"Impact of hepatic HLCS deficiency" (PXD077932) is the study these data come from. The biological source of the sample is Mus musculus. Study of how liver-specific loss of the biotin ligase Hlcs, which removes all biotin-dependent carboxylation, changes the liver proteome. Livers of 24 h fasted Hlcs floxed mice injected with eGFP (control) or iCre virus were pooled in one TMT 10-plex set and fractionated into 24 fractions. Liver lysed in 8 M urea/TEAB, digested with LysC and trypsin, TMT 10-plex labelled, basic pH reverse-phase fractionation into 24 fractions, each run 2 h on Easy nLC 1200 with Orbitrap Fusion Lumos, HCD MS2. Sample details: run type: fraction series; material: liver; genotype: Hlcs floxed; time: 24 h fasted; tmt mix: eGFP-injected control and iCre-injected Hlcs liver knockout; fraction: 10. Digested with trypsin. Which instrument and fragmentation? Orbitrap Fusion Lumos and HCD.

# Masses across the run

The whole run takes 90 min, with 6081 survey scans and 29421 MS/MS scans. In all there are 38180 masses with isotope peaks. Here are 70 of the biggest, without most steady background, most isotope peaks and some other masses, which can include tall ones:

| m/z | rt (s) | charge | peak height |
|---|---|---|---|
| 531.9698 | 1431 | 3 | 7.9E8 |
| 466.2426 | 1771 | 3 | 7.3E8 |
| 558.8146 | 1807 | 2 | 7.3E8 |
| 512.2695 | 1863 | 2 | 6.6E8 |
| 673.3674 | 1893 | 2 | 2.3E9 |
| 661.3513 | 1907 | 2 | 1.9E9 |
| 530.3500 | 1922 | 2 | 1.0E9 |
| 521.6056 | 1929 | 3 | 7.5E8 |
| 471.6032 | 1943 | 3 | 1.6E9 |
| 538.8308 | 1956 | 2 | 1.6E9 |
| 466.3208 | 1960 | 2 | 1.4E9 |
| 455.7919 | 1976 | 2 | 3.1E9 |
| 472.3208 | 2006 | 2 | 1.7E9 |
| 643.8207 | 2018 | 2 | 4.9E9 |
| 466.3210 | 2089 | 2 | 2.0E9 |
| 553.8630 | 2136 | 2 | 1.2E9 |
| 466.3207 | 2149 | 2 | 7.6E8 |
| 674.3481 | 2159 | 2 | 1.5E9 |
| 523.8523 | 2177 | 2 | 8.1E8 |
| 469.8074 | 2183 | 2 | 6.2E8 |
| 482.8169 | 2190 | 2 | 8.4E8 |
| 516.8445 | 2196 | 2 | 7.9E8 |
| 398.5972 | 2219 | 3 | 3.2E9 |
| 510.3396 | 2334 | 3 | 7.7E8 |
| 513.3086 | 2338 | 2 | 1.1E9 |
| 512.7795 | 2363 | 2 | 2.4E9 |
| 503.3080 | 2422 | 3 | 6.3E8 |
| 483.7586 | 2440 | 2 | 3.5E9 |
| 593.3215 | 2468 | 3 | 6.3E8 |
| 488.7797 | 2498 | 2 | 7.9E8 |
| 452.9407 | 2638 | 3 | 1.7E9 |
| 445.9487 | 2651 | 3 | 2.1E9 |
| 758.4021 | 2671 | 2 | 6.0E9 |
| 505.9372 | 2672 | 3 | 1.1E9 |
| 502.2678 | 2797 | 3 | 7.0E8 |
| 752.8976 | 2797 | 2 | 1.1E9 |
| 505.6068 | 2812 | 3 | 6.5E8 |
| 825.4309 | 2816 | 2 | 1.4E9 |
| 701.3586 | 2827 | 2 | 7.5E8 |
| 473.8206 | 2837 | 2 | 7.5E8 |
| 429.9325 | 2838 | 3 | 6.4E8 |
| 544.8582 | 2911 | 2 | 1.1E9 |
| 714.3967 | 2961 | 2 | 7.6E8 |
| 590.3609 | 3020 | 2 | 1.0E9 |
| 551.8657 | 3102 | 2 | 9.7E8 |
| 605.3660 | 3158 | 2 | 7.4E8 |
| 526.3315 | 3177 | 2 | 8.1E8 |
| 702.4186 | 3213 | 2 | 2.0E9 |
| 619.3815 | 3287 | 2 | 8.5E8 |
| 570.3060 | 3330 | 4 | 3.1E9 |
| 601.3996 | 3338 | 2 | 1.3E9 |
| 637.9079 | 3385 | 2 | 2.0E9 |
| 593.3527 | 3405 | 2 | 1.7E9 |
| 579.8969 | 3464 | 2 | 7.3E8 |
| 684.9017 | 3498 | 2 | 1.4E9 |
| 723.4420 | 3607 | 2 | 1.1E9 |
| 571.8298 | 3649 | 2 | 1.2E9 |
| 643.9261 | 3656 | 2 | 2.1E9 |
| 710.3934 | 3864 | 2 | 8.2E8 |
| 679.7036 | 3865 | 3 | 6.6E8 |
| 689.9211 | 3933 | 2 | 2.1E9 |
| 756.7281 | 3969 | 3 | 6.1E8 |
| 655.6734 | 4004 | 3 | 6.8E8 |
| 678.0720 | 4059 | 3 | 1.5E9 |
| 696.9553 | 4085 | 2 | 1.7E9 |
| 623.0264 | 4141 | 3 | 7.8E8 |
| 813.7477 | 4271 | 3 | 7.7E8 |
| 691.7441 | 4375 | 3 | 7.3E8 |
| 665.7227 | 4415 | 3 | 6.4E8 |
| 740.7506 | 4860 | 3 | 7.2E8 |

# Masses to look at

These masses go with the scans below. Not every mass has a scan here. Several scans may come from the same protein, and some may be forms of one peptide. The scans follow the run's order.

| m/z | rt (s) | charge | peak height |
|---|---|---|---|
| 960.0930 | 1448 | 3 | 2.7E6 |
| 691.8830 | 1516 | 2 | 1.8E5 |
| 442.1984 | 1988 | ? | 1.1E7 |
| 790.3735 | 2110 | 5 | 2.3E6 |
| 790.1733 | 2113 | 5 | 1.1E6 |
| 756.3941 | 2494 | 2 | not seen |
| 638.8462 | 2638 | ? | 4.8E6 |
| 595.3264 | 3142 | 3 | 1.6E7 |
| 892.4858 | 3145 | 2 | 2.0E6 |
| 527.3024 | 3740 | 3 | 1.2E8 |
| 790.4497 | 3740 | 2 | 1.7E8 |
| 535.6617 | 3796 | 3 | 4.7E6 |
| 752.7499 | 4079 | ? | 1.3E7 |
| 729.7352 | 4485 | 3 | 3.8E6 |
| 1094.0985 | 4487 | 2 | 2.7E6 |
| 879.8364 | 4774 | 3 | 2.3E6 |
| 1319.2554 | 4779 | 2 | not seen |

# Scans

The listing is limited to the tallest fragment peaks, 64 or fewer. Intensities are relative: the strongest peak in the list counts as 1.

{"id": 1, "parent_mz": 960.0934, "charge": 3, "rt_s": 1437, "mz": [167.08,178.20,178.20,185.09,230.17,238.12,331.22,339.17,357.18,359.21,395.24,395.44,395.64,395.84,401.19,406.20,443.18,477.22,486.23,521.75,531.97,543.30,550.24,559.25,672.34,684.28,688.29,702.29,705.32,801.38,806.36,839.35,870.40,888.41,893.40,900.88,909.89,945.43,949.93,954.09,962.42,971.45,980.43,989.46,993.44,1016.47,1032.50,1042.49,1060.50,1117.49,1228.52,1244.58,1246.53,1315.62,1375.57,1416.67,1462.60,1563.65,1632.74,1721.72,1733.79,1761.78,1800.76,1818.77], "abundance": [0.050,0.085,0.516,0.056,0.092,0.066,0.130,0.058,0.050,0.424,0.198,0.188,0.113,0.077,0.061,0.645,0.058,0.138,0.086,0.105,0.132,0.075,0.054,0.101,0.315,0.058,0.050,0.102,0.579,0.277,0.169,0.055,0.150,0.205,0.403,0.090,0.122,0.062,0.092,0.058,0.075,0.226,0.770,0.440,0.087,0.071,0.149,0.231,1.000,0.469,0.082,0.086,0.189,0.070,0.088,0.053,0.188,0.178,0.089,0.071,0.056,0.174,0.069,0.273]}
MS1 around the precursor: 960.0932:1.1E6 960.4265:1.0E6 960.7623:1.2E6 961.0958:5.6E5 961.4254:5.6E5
Possible sequences:
* [+229.1629]-EPSEESTAPSATSEEHSSTPSDGSSR, almost certain
Source protein: Golgin subfamily A member 5 (Golga5, Q9QYE6)
Marked peaks: b8 (1060.50), y10 (980.43), y4 (406.20), y7 (705.32), y11 (1117.49), b7 (989.46), b1 (359.21), y9 (893.40), b4 (672.34), b5 (801.38), y18 (1818.77), b8-H2O (1042.49), b7-H2O (971.45), b6 (888.41), y12 (1246.53), y14 (1462.60), y15 (1563.65), b15 (1761.78), y8 (806.36), b6-H2O (870.40), a8 (1032.50), a1 (331.22), y18++ (909.89), y11++ (559.25), intact tag (230.17), b16++ (949.93), y18-H2O++ (900.88), b14 (1632.74), y13 (1375.57), b17++ (993.44), b10 (1244.58), y12-H2O (1228.52), b3 (543.30), y10-H2O (962.42), y17 (1721.72), b11 (1315.62), y18-H2O (1800.76), internal-PSEE (443.18), parent-H2O+++ (954.09), internal-PS (185.09), a15 (1733.79), y11-H2O++ (550.24), b12 (1416.67), internal-STAP (357.18), internal-PS-H2O (167.08), y13++ (688.29)

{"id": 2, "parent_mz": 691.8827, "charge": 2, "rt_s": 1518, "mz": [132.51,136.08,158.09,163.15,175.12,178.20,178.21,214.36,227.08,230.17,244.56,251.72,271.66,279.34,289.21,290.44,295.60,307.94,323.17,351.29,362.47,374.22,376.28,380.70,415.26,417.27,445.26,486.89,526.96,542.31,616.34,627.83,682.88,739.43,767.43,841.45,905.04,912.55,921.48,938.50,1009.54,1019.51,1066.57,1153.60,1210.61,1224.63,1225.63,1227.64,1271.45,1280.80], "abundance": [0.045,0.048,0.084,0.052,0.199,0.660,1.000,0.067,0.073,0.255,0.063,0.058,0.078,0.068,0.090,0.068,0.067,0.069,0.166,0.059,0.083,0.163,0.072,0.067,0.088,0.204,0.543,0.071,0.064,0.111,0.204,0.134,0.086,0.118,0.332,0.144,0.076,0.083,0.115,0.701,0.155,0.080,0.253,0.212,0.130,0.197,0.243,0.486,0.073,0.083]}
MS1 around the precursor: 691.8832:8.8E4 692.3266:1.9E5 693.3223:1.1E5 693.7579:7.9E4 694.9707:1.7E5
Possible sequences:
* [+229.1629]-SGAPPQPSVSAR, almost certain
Source protein: Uncharacterized protein C1orf122 homolog (B1ARW8)
Marked peaks: y9 (938.50), b3 (445.26), b6 (767.43), intact tag (230.17), y11 (1066.57), y6 (616.34), a3 (417.27), y1 (175.12), internal-PPQ (323.17), b2 (374.22), y10 (1009.54), y8 (841.45), a6 (739.43), y9-NH3 (921.48), b4 (542.31), a1 (289.21), parent-H2O++ (682.88), y1-NH3 (158.09)

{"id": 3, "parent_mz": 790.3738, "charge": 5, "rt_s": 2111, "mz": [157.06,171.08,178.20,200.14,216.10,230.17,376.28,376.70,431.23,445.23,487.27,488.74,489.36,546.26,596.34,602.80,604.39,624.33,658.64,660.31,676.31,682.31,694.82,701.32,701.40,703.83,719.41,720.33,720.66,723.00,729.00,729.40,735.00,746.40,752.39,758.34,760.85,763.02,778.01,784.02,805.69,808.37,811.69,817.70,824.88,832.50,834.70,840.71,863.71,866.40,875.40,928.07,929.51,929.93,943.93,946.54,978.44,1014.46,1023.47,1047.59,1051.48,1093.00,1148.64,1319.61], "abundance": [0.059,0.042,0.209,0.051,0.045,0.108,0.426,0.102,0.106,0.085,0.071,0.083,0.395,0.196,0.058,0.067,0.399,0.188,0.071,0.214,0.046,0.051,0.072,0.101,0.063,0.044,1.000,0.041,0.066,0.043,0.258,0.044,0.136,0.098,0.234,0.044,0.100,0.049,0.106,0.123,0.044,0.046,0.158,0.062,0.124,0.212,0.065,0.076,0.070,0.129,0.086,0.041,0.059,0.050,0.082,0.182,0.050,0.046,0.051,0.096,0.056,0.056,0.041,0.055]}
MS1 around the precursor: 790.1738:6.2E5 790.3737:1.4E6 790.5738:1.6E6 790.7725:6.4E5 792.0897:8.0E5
Possible sequences:
* [+229.1629]-EQHQHSDLDSNQTHSAGTM[+15.9949]TSSSSTTNIDDLK[+229.1629] via the M+1 peak, almost certain
Source protein: Cytoskeleton-associated protein 5 (Ckap5, A2AGT5)
Marked peaks: y4 (719.41), y1 (376.28), y3 (604.39), y2 (489.36), b4 (752.39), b9++ (660.31), y5 (832.50), b7++ (546.26), b3 (624.33), y6 (946.54), b18+++ (735.00), b13-H2O++ (866.40), b12++ (824.88), b19+++ (784.02), intact tag (230.17), b4++ (376.70), b17+++ (701.32), b11++ (760.85), y7 (1047.59), b13++ (875.40), b5++ (445.23), b6++ (488.74), b14++ (943.93), b10-H2O++ (694.82), b2 (487.27), b15+++ (658.64), b8++ (602.80), y4-H2O (701.40), b20+++ (817.70), y6-NH3 (929.51), a3 (596.34), b17++ (1051.48), b18-H2O++ (1093.00), b9 (1319.61), b16+++ (682.31), b15-H2O++ (978.44), internal-TN (216.10), b10++ (703.83), y8 (1148.64)

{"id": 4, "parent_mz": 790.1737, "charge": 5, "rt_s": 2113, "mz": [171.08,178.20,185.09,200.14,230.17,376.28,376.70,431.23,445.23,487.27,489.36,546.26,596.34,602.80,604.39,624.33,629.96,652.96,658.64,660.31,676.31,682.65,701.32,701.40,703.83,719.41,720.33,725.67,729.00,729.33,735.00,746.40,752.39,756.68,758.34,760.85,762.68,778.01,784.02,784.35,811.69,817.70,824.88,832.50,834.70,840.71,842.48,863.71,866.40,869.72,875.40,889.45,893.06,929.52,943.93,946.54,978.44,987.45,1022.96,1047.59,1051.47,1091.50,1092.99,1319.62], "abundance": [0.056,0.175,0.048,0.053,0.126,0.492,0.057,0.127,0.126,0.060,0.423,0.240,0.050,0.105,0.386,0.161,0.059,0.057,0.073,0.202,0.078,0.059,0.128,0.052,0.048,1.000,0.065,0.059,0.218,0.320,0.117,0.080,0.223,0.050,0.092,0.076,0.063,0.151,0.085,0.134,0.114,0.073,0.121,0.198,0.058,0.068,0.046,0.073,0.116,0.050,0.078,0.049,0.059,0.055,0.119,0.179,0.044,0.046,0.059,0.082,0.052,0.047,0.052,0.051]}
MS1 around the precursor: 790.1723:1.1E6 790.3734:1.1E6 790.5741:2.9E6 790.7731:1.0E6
Possible sequences:
* [+229.1629]-EQHQHSDLDSNQTHSAGTM[+15.9949]TSSSSTTNIDDLK[+229.1629], almost certain
Source protein: Cytoskeleton-associated protein 5 (Ckap5, A2AGT5)
Marked peaks: y4 (719.41), y1 (376.28), y2 (489.36), y3 (604.39), b7++ (546.26), b4 (752.39), b9++ (660.31), y5 (832.50), y6 (946.54), b3 (624.33), b19+++ iso1 (784.35), b17+++ (701.32), b5++ (445.23), intact tag (230.17), b12++ (824.88), b14++ (943.93), b18+++ (735.00), b13-H2O++ (866.40), b8++ (602.80), b19+++ (784.02), y7 (1047.59), b13++ (875.40), b11++ (760.85), b15+++ (658.64), b20+++ (817.70), b2 (487.27), b16++ (1022.96), b4++ (376.70), y6-NH3 (929.52), b18-H2O++ (1092.99), b17++ (1051.47), y4-H2O (701.40), b9 (1319.62), a3 (596.34), b5 (889.45), b10++ (703.83), b7 (1091.50), b15++ (987.45), b15-H2O++ (978.44)

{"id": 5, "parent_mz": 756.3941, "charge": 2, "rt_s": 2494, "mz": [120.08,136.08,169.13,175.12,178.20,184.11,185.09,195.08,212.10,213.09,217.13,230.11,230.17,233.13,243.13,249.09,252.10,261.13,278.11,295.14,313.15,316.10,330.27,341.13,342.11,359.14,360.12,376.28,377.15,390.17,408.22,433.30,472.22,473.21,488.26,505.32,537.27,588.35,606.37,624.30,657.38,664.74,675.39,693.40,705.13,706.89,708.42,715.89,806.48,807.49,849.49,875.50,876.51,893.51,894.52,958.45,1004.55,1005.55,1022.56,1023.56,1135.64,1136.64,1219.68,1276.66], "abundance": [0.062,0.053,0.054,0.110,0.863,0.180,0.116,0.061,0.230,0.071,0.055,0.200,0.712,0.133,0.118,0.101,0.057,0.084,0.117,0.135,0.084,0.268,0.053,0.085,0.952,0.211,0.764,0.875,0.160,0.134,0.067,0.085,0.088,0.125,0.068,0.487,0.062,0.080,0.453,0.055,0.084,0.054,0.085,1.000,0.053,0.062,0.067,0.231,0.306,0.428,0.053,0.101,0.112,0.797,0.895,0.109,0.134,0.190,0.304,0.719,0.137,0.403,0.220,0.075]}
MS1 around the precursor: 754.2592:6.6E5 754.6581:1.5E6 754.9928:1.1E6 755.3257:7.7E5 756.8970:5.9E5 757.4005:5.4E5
Possible sequences:
* QTM[+15.9949]LESLSTEK[+229.1629], almost certain
Source protein: Golgin subfamily A member 5 (Golga5, Q9QYE6)
Marked peaks: y4 (693.40), y6 iso1 (894.52), y1 (376.28), y6 (893.51), b3-NH3 (360.12), intact tag (230.17), y2 (505.32), y3 (606.37), y5 (806.48), y7 (1022.56), b2-H2O (212.10), b3-H2O (359.14), b2 (230.11), b3 (377.15), y8 (1135.64), y7-H2O (1004.55), internal-M[+15.9949]LE (390.17), internal-M[+15.9949]L-CO (233.13), b4-NH3 (473.21), internal-LE (243.13), y6-H2O iso1 (876.51), y6-H2O (875.50), internal-TM[+15.9949] (249.09), b4-H2O (472.22), y4-H2O (675.39), b3-CH4SO (313.15), internal-M[+15.9949]L (261.13), y3-H2O (588.35), b2-NH3 (213.09)

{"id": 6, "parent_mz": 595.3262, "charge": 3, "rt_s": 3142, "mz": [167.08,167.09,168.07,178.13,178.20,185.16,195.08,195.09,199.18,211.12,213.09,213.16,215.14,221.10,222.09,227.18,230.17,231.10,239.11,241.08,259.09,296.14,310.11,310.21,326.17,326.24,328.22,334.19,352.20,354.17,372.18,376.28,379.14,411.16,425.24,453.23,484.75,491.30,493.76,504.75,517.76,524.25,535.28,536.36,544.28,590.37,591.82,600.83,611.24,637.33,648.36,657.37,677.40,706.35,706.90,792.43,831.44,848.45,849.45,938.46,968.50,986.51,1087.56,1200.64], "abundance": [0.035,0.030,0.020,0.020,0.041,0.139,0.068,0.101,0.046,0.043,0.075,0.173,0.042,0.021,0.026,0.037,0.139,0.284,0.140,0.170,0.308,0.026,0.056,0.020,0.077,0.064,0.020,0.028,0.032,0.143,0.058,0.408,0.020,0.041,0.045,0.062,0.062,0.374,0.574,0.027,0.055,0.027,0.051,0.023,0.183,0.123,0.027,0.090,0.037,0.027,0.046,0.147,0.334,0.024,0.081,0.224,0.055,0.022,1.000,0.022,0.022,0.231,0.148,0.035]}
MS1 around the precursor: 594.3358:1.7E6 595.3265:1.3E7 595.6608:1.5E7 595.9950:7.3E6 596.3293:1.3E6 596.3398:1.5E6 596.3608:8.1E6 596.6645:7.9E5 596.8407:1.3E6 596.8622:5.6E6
Possible sequences:
* EEIVLLTHGDSVDK[+229.1629], almost certain
Source protein: GMP synthase [glutamine-hydrolyzing] (Gmps, Q3THK7)
Marked peaks: y6 (849.45), y7++ (493.76), y1 (376.28), y2 (491.30), y4 (677.40), b2 (259.09), a2 (231.10), y7 (986.51), y5 (792.43), y8++ (544.28), internal-IV (213.16), b2-H2O (241.08), y8 (1087.56), y10++ (657.37), b3-H2O (354.17), internal-TH (239.11), intact tag (230.17), internal-IV-CO (185.16), y3 (590.37), internal-HG (195.09), y9++ (600.83), y11++ (706.90), internal-IVL (326.24), b4-H2O (453.23), y7-H2O++ (484.75), b3 (372.18), internal-HGD (310.11), y6-H2O (831.44), y8-H2O++ (535.28), y10-H2O++ (648.36), internal-LL-CO (199.18), internal-TH-CO (211.12), internal-LT (215.14), internal-THGD (411.16), internal-LL (227.18), y9 (1200.64), internal-LTH (352.20), internal-HG-CO (167.09), internal-LTH-H2O (334.19), y9-H2O++ (591.82), internal-THG (296.14), y7-H2O (968.50), internal-TH-H2O (221.10), internal-LLT (328.22), internal-LLT-H2O (310.21)

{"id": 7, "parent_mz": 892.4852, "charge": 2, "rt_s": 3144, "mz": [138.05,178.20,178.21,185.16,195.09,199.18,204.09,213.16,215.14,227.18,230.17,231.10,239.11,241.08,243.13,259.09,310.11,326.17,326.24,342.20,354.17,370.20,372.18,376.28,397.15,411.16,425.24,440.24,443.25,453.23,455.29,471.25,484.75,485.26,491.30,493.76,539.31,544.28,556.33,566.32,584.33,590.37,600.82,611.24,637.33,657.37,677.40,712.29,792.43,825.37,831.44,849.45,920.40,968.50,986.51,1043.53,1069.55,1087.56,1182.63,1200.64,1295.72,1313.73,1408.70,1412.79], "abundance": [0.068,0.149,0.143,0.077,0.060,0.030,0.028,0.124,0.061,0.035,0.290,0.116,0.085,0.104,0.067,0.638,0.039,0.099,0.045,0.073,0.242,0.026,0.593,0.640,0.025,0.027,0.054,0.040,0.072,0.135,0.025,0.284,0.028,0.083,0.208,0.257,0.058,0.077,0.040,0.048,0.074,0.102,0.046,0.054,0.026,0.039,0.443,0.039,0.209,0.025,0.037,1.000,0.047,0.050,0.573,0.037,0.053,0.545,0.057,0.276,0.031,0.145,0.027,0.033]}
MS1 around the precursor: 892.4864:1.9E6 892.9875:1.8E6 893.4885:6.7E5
The same neutral mass as scan 6, in a different charge state and at about the same time. Recurring here: scan 6's y6, y7, y7++, y8, y8++, y9, y9++ and y10++.
Possible sequences:
* EEIVLLTHGDSVDK[+229.1629], almost certain
Source protein: GMP synthase [glutamine-hydrolyzing] (Gmps, Q3THK7)
Marked peaks: y6 (849.45), y1 (376.28), b2 (259.09), b3 (372.18), y7 (986.51), y8 (1087.56), y4 (677.40), intact tag (230.17), b4 (471.25), y9 (1200.64), y7++ (493.76), b3-H2O (354.17), y5 (792.43), y2 (491.30), y10 (1313.73), b4-H2O (453.23), internal-IV (213.16), a2 (231.10), b2-H2O (241.08), y3 (590.37), internal-TH (239.11), internal-IV-CO (185.16), y8++ (544.28), b5 (584.33), internal-EIV (342.20), a4 (443.25), internal-EI (243.13), internal-LT (215.14), internal-HG (195.09), y9-H2O (1182.63), y8-H2O (1069.55), y7-H2O (968.50), b5-H2O (566.32), y9++ (600.82), internal-IVL (326.24), a5 (556.33), y10++ (657.37), internal-HGD (310.11), y6-H2O (831.44), internal-LL (227.18), y11 (1412.79), y10-H2O (1295.72), internal-LL-CO (199.18), y7-H2O++ (484.75), b13 (1408.70), internal-THGD (411.16), internal-EIVL (455.29), internal-HGDS (397.15)

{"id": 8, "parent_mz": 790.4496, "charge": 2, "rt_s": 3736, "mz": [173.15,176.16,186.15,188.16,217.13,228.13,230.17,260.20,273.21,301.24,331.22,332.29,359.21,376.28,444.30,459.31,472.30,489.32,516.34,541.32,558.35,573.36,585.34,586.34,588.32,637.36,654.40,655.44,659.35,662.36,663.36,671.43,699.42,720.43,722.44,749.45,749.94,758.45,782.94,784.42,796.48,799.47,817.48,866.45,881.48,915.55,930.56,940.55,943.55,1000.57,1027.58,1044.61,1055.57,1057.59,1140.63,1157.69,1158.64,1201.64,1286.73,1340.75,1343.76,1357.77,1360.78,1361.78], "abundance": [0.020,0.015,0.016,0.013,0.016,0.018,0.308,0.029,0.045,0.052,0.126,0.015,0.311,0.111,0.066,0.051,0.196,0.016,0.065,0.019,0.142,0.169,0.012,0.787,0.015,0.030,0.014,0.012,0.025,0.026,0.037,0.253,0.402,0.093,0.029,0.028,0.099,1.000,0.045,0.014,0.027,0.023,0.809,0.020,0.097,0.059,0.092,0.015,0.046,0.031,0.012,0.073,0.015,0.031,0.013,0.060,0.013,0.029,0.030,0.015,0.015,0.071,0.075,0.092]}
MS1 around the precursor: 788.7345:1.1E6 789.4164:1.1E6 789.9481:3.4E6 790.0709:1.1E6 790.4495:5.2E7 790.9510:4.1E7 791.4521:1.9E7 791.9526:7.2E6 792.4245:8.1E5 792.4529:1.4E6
Possible sequences:
* [+229.1629]-ELNLPFGGM[+15.9949]K[+229.1629], almost certain
Source protein: 2-aminomuconic semialdehyde dehydrogenase (Aldh8a1, Q8BH00)
Marked peaks: parent-CH4SO++ (758.45), y6-CH4SO (817.48), b3 (586.34), b4 (699.42), b1 (359.21), intact tag (230.17), a4 (671.43), b2 (472.30), y4-CH4SO (573.36), a3 (558.35), a1 (331.22), y1 (376.28), y6 (881.48), y5-CH4SO (720.43), y7-CH4SO (930.56), y8-CH4SO (1044.61), a2 (444.30), y3-CH4SO (516.34), y9-CH4SO (1157.69), a6 (915.55), y2-CH4SO (459.31), b6 (943.55), b7 (1000.57), b8 (1057.59), y4 (637.36), b5 (796.48), y5 (784.42), b9-CH4SO (1140.63)

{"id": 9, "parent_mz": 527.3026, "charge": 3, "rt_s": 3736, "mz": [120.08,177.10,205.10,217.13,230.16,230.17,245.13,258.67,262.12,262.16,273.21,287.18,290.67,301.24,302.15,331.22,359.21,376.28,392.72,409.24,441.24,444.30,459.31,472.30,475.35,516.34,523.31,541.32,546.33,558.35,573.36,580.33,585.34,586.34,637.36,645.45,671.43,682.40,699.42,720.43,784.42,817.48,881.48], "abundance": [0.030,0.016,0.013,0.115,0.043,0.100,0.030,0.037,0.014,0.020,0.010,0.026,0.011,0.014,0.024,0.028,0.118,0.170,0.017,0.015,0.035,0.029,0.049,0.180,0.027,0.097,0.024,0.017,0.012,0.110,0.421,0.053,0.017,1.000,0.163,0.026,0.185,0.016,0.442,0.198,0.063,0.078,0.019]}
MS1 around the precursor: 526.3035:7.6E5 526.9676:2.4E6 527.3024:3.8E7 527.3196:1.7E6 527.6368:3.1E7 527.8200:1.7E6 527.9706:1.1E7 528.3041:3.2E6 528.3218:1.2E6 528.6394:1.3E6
Same neutral mass as scan 8, in a different charge state and at about the same time. The peaks in common include that scan's b1, b2, b3, b4, y1, y4, y5 and y6.
Possible sequences:
* [+229.1629]-ELNLPFGGM[+15.9949]K[+229.1629], almost certain
Source protein: 2-aminomuconic semialdehyde dehydrogenase (Aldh8a1, Q8BH00)
Marked peaks: b3 (586.34), b4 (699.42), y4-CH4SO (573.36), y5-CH4SO (720.43), a4 (671.43), b2 (472.30), y1 (376.28), y4 (637.36), b1 (359.21), internal-PF-CO (217.13), a3 (558.35), intact tag (230.17), y3-CH4SO (516.34), y6-CH4SO (817.48), y5 (784.42), y3 (580.33), y2-CH4SO (459.31), y2-CH4SO++ (230.16), y3-CH4SO++ (258.67), y6++ (441.24), imm F (120.08), internal-PF (245.13), a2 (444.30), a1 (331.22), internal-PFG (302.15), y2 (523.31), y2++ (262.16), y6 (881.48), y5++ (392.72), internal-FG-CO (177.10), b4-NH3 (682.40), y6-CH4SO++ (409.24), internal-FGG (262.12), internal-FG (205.10), y3++ (290.67)

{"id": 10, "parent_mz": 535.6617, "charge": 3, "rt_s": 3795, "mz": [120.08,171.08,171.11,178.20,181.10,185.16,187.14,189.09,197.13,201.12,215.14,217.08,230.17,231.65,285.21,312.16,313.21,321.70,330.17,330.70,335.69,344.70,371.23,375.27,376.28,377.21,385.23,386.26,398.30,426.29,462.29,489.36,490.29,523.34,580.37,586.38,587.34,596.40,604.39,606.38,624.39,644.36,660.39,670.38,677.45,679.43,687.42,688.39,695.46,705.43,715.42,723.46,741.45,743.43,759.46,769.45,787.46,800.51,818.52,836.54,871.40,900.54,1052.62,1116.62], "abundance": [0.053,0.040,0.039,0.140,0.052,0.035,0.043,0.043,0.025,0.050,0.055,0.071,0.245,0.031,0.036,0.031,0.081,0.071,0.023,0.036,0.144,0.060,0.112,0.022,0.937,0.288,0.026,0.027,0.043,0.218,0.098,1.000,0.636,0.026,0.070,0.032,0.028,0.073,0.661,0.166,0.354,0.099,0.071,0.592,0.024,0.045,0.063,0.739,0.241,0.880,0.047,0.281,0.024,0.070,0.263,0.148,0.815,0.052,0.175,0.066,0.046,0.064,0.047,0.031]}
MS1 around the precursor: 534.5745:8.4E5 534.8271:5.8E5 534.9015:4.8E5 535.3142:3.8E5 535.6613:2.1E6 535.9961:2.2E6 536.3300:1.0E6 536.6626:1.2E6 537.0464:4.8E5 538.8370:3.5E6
Possible sequences:
* [+229.1629]-M[+15.9949]LPTVITDIK[+229.1629], almost certain
Source protein: 2-aminomuconic semialdehyde dehydrogenase (Aldh8a1, Q8BH00)
Marked peaks: y2 (489.36), y1 (376.28), y4 (705.43), b5 (787.46), b4 (688.39), y3 (604.39), b2 (490.29), b4-H2O (670.38), b4-CH4SO (624.39), b1 (377.21), b5-CH4SO (723.46), a5 (759.46), intact tag (230.17), b2-CH4SO (426.29), y5 (818.52), y9-NH3++ (606.38), b5-H2O (769.45), a2 (462.29), a4 (660.39), internal-TD (217.08), b6-CH4SO (836.54), b6 (900.54), y4-H2O (687.42), internal-IT (215.14), y5-H2O (800.51), internal-TV (201.12), b8-CH4SO (1052.62), internal-TD-CO (189.09), internal-IT-CO (187.14), y3-H2O (586.38), internal-ITD-H2O (312.16), b8 (1116.62), b3 (587.34), b3-CH4SO (523.34), internal-IT-H2O (197.13), internal-ITD (330.17)

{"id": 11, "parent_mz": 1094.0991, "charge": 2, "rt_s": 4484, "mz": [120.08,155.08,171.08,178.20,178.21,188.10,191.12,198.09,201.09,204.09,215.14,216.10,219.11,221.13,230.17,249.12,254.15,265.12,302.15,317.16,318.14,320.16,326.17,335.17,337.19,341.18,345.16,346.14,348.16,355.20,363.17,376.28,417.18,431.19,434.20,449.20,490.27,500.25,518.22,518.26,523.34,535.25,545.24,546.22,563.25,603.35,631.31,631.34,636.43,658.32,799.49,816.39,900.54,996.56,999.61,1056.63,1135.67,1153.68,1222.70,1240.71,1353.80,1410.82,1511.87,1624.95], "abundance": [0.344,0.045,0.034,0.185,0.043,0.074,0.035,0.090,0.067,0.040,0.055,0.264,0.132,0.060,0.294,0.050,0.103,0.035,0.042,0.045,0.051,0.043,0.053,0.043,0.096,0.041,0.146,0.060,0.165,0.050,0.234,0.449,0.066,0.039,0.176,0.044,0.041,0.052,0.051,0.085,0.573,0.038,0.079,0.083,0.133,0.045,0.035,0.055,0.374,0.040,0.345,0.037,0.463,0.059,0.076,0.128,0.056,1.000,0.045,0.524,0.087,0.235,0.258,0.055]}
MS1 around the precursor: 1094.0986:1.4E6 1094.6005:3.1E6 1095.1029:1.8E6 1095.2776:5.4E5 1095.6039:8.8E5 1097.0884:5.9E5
Possible sequences:
* NTFAEITGLSPGVTYLFK[+229.1629], almost certain
Source protein: Fibronectin (Fn1, P11276)
Marked peaks: y8 (1153.68), y2 (523.34), y9 (1240.71), y5 (900.54), y1 (376.28), y3 (636.43), y4 (799.49), imm F (120.08), intact tag (230.17), b2 (216.10), y12 (1511.87), y11 (1410.82), b3 (363.17), b4 (434.20), internal-FAE (348.16), b3-H2O (345.16), b5 (563.25), internal-FA (219.11), y7 (1056.63), internal-PGV (254.15), b2-H2O (198.09), y10 (1353.80), internal-PGVTY (518.26), b5-NH3 (546.22), b5-H2O (545.24), y6 (999.61), a2 (188.10), internal-AE (201.09), b4-NH3 (417.18), internal-TF-CO (221.13), b3-NH3 (346.14), y8-H2O (1135.67), y13 (1624.95), internal-IT (215.14), internal-PGVTYL (631.34), internal-TF (249.12), internal-GLSP (355.20), y9-H2O (1222.70), internal-PG (155.08), internal-TFAE (449.20), internal-TFA (320.16), a3 (335.17), internal-TFA-H2O (302.15), internal-SPGV (341.18), b6-H2O (658.32), a5 (535.25), b8-H2O (816.39), internal-FA-CO (191.12), internal-TY (265.12)

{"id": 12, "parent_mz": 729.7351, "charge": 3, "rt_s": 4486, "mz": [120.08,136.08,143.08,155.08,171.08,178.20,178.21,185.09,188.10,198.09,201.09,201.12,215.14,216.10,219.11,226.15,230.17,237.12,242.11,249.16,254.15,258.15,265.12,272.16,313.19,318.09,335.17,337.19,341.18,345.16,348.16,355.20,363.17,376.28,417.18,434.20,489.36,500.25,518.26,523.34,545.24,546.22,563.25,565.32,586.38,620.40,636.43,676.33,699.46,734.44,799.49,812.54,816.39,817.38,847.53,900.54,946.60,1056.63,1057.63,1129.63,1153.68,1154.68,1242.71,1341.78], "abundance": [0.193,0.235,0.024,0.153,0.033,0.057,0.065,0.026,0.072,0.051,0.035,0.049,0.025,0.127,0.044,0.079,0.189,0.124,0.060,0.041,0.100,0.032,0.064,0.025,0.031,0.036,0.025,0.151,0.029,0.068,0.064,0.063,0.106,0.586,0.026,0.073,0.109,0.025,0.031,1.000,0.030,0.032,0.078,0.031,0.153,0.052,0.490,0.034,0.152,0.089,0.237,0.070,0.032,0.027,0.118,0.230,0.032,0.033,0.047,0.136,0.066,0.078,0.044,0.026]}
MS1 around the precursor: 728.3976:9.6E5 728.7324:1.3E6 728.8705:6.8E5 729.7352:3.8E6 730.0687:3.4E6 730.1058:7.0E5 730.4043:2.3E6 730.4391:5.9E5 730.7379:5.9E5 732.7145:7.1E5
Same neutral mass as scan 11, at another charge and at about the same time. The peaks in common include scan 11's b5, y1, y2, y3, y4, y5, y7 and y8.
Possible sequences:
* NTFAEITGLSPGVTYLFK[+229.1629], almost certain
Source protein: Fibronectin (Fn1, P11276)
Marked peaks: y2 (523.34), y1 (376.28), y3 (636.43), y4 (799.49), imm Y (136.08), y5 (900.54), imm F (120.08), intact tag (230.17), internal-PG (155.08), b2 (216.10), internal-TY-CO (237.12), b3 (363.17), internal-PGV (254.15), b5 (563.25), y8 iso1 (1154.68), b4 (434.20), a2 (188.10), b3-H2O (345.16), y8 (1153.68), internal-FAE (348.16), internal-TY (265.12), internal-GLSP (355.20), internal-SPG (242.11), b2-H2O (198.09), internal-LS (201.12), internal-FA (219.11), internal-AE (201.09), b6 (676.33), y7 (1056.63), b5-NH3 (546.22), b8-H2O (816.39), internal-GLS (258.15), internal-PGVTY (518.26), b5-H2O (545.24), internal-SPGV (341.18), b8-NH3 (817.38), b4-NH3 (417.18), internal-SP (185.09), a3 (335.17), internal-ITG (272.16), internal-IT (215.14)

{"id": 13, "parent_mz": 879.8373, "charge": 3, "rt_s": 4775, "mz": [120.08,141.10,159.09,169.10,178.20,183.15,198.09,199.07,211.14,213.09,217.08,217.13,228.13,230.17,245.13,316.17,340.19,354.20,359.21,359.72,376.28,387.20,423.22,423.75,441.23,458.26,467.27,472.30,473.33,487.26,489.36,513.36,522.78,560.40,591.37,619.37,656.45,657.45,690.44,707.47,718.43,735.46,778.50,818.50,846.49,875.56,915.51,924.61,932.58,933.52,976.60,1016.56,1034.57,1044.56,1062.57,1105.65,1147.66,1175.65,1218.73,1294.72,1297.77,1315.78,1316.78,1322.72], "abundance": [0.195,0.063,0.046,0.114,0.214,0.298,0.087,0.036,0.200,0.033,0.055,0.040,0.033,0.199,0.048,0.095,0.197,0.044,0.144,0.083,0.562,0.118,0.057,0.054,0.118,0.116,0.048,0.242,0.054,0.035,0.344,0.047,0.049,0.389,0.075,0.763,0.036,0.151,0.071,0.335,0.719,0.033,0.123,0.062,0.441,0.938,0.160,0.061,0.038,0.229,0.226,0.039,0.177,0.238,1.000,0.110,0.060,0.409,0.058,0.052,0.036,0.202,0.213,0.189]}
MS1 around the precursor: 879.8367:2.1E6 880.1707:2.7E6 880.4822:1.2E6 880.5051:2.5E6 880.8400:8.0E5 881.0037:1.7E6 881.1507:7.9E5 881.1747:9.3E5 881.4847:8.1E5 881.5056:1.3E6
Possible sequences:
* [+229.1629]-ELFVQSEIFPLETPAFAIK[+229.1629], almost certain
Source protein: GMP synthase [glutamine-hydrolyzing] (Gmps, Q3THK7)
Marked peaks: b7 (1062.57), y6 (875.56), b3 (619.37), b4 (718.43), y1 (376.28), b5 (846.49), b8 (1175.65), y3 (560.40), y2 (489.36), y4 (707.47), internal-PL-CO (183.15), b2 (472.30), b7-H2O (1044.56), b6 (933.52), y7 (976.60), y10 iso1 (1316.78), y10 (1315.78), internal-PL (211.14), intact tag (230.17), internal-PLE (340.19), imm F (120.08), b9 (1322.72), a7 (1034.57), b6-H2O (915.51), b1 (359.21), y5 (778.50), internal-PAFA (387.20), internal-PLET (441.23), internal-PA (169.10), y8 (1105.65), internal-PAF (316.17), a3 (591.37), y4-NH3 (690.44), internal-PA-CO (141.10), a5 (818.50), a8 (1147.66), y9 (1218.73), internal-SE (217.08), a9 (1294.72), internal-FP (245.13), internal-FP-CO (217.13), y10-H2O (1297.77), internal-SE-H2O (199.07), internal-EIFP (487.26), internal-VQ (228.13)

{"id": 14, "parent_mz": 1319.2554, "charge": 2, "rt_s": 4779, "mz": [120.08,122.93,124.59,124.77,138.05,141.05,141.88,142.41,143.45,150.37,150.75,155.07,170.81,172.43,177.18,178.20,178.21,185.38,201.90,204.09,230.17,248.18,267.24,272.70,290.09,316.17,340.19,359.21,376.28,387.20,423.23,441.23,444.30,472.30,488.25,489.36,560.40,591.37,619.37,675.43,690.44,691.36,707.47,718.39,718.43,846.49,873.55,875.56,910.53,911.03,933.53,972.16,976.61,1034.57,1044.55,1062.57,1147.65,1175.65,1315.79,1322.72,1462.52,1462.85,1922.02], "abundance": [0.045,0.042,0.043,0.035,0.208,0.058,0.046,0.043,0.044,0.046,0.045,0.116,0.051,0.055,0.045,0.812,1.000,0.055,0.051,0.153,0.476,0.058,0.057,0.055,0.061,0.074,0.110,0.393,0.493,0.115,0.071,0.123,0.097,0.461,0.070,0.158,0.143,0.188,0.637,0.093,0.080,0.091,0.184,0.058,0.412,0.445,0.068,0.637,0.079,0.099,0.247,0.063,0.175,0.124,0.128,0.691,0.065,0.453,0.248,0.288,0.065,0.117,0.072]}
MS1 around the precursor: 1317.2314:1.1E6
The same neutral mass as scan 13, at another charge and at about the same time. Shared peaks include scan 13's b9, y1, y2, y3, y4, y6, y7 and y10.
Possible sequences:
* [+229.1629]-ELFVQSEIFPLETPAFAIK[+229.1629], almost certain
Source protein: GMP synthase [glutamine-hydrolyzing] (Gmps, Q3THK7)
Marked peaks: b7 (1062.57), y6 (875.56), b3 (619.37), y1 (376.28), intact tag (230.17), b2 (472.30), b8 (1175.65), b5 (846.49), b4 (718.43), b1 (359.21), b9 (1322.72), y10 (1315.79), b6 (933.53), a3 (591.37), y4 (707.47), y7 (976.61), y2 (489.36), y3 (560.40), b7-H2O (1044.55), a7 (1034.57), internal-PLET (441.23), y11 (1462.85), internal-PAFA (387.20), internal-PLE (340.19), a2 (444.30), y4-NH3 (690.44), internal-PAF (316.17), a8 (1147.65), imm F (120.08)

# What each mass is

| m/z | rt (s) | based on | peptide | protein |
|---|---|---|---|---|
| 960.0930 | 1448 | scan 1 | [+229.1629]-EPSEESTAPSATSEEHSSTPSDGSSR | Golga5 |
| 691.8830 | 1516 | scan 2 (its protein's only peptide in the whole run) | [+229.1629]-SGAPPQPSVSAR | Uncharacterized protein C1orf122 homolog (B1ARW8) (rests on one peptide) |
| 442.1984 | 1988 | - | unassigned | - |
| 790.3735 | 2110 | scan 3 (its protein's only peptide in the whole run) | [+229.1629]-EQHQHSDLDSNQTHSAGTM[+15.9949]TSSSSTTNIDDLK[+229.1629] via the M+1 peak | Ckap5 (rests on one peptide) |
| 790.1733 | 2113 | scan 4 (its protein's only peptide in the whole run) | [+229.1629]-EQHQHSDLDSNQTHSAGTM[+15.9949]TSSSSTTNIDDLK[+229.1629] | Ckap5 (rests on one peptide) |
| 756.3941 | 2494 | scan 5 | QTM[+15.9949]LESLSTEK[+229.1629] | Golga5 |
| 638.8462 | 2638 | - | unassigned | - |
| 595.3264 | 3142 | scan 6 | EEIVLLTHGDSVDK[+229.1629] | Gmps |
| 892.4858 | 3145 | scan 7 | EEIVLLTHGDSVDK[+229.1629] | Gmps |
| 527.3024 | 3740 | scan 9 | [+229.1629]-ELNLPFGGM[+15.9949]K[+229.1629] | Aldh8a1 |
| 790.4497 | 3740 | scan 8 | [+229.1629]-ELNLPFGGM[+15.9949]K[+229.1629] | Aldh8a1 |
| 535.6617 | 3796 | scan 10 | [+229.1629]-M[+15.9949]LPTVITDIK[+229.1629] | Aldh8a1 |
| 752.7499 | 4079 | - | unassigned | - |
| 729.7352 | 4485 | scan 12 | NTFAEITGLSPGVTYLFK[+229.1629] | Fn1 |
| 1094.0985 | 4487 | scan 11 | NTFAEITGLSPGVTYLFK[+229.1629] | Fn1 |
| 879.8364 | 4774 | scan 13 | [+229.1629]-ELFVQSEIFPLETPAFAIK[+229.1629] | Gmps |
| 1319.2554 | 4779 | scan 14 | [+229.1629]-ELFVQSEIFPLETPAFAIK[+229.1629] | Gmps |

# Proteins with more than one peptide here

- Scans 1 and 5: 2 peptides of Golgin subfamily A member 5 (Golga5, Q9QYE6). These scans cover residues 193-218 and 600-610 of its 729 residues.
- Scans 6, 7, 13 and 14: 2 peptides of GMP synthase [glutamine-hydrolyzing] (Gmps, Q3THK7). These scans cover residues 47-65 and 146-159 of its 693 residues.
- Scans 8, 9 and 10: 2 peptides of 2-aminomuconic semialdehyde dehydrogenase (Aldh8a1, Q8BH00). These scans cover residues 373-382 and 452-461 of its 487 residues.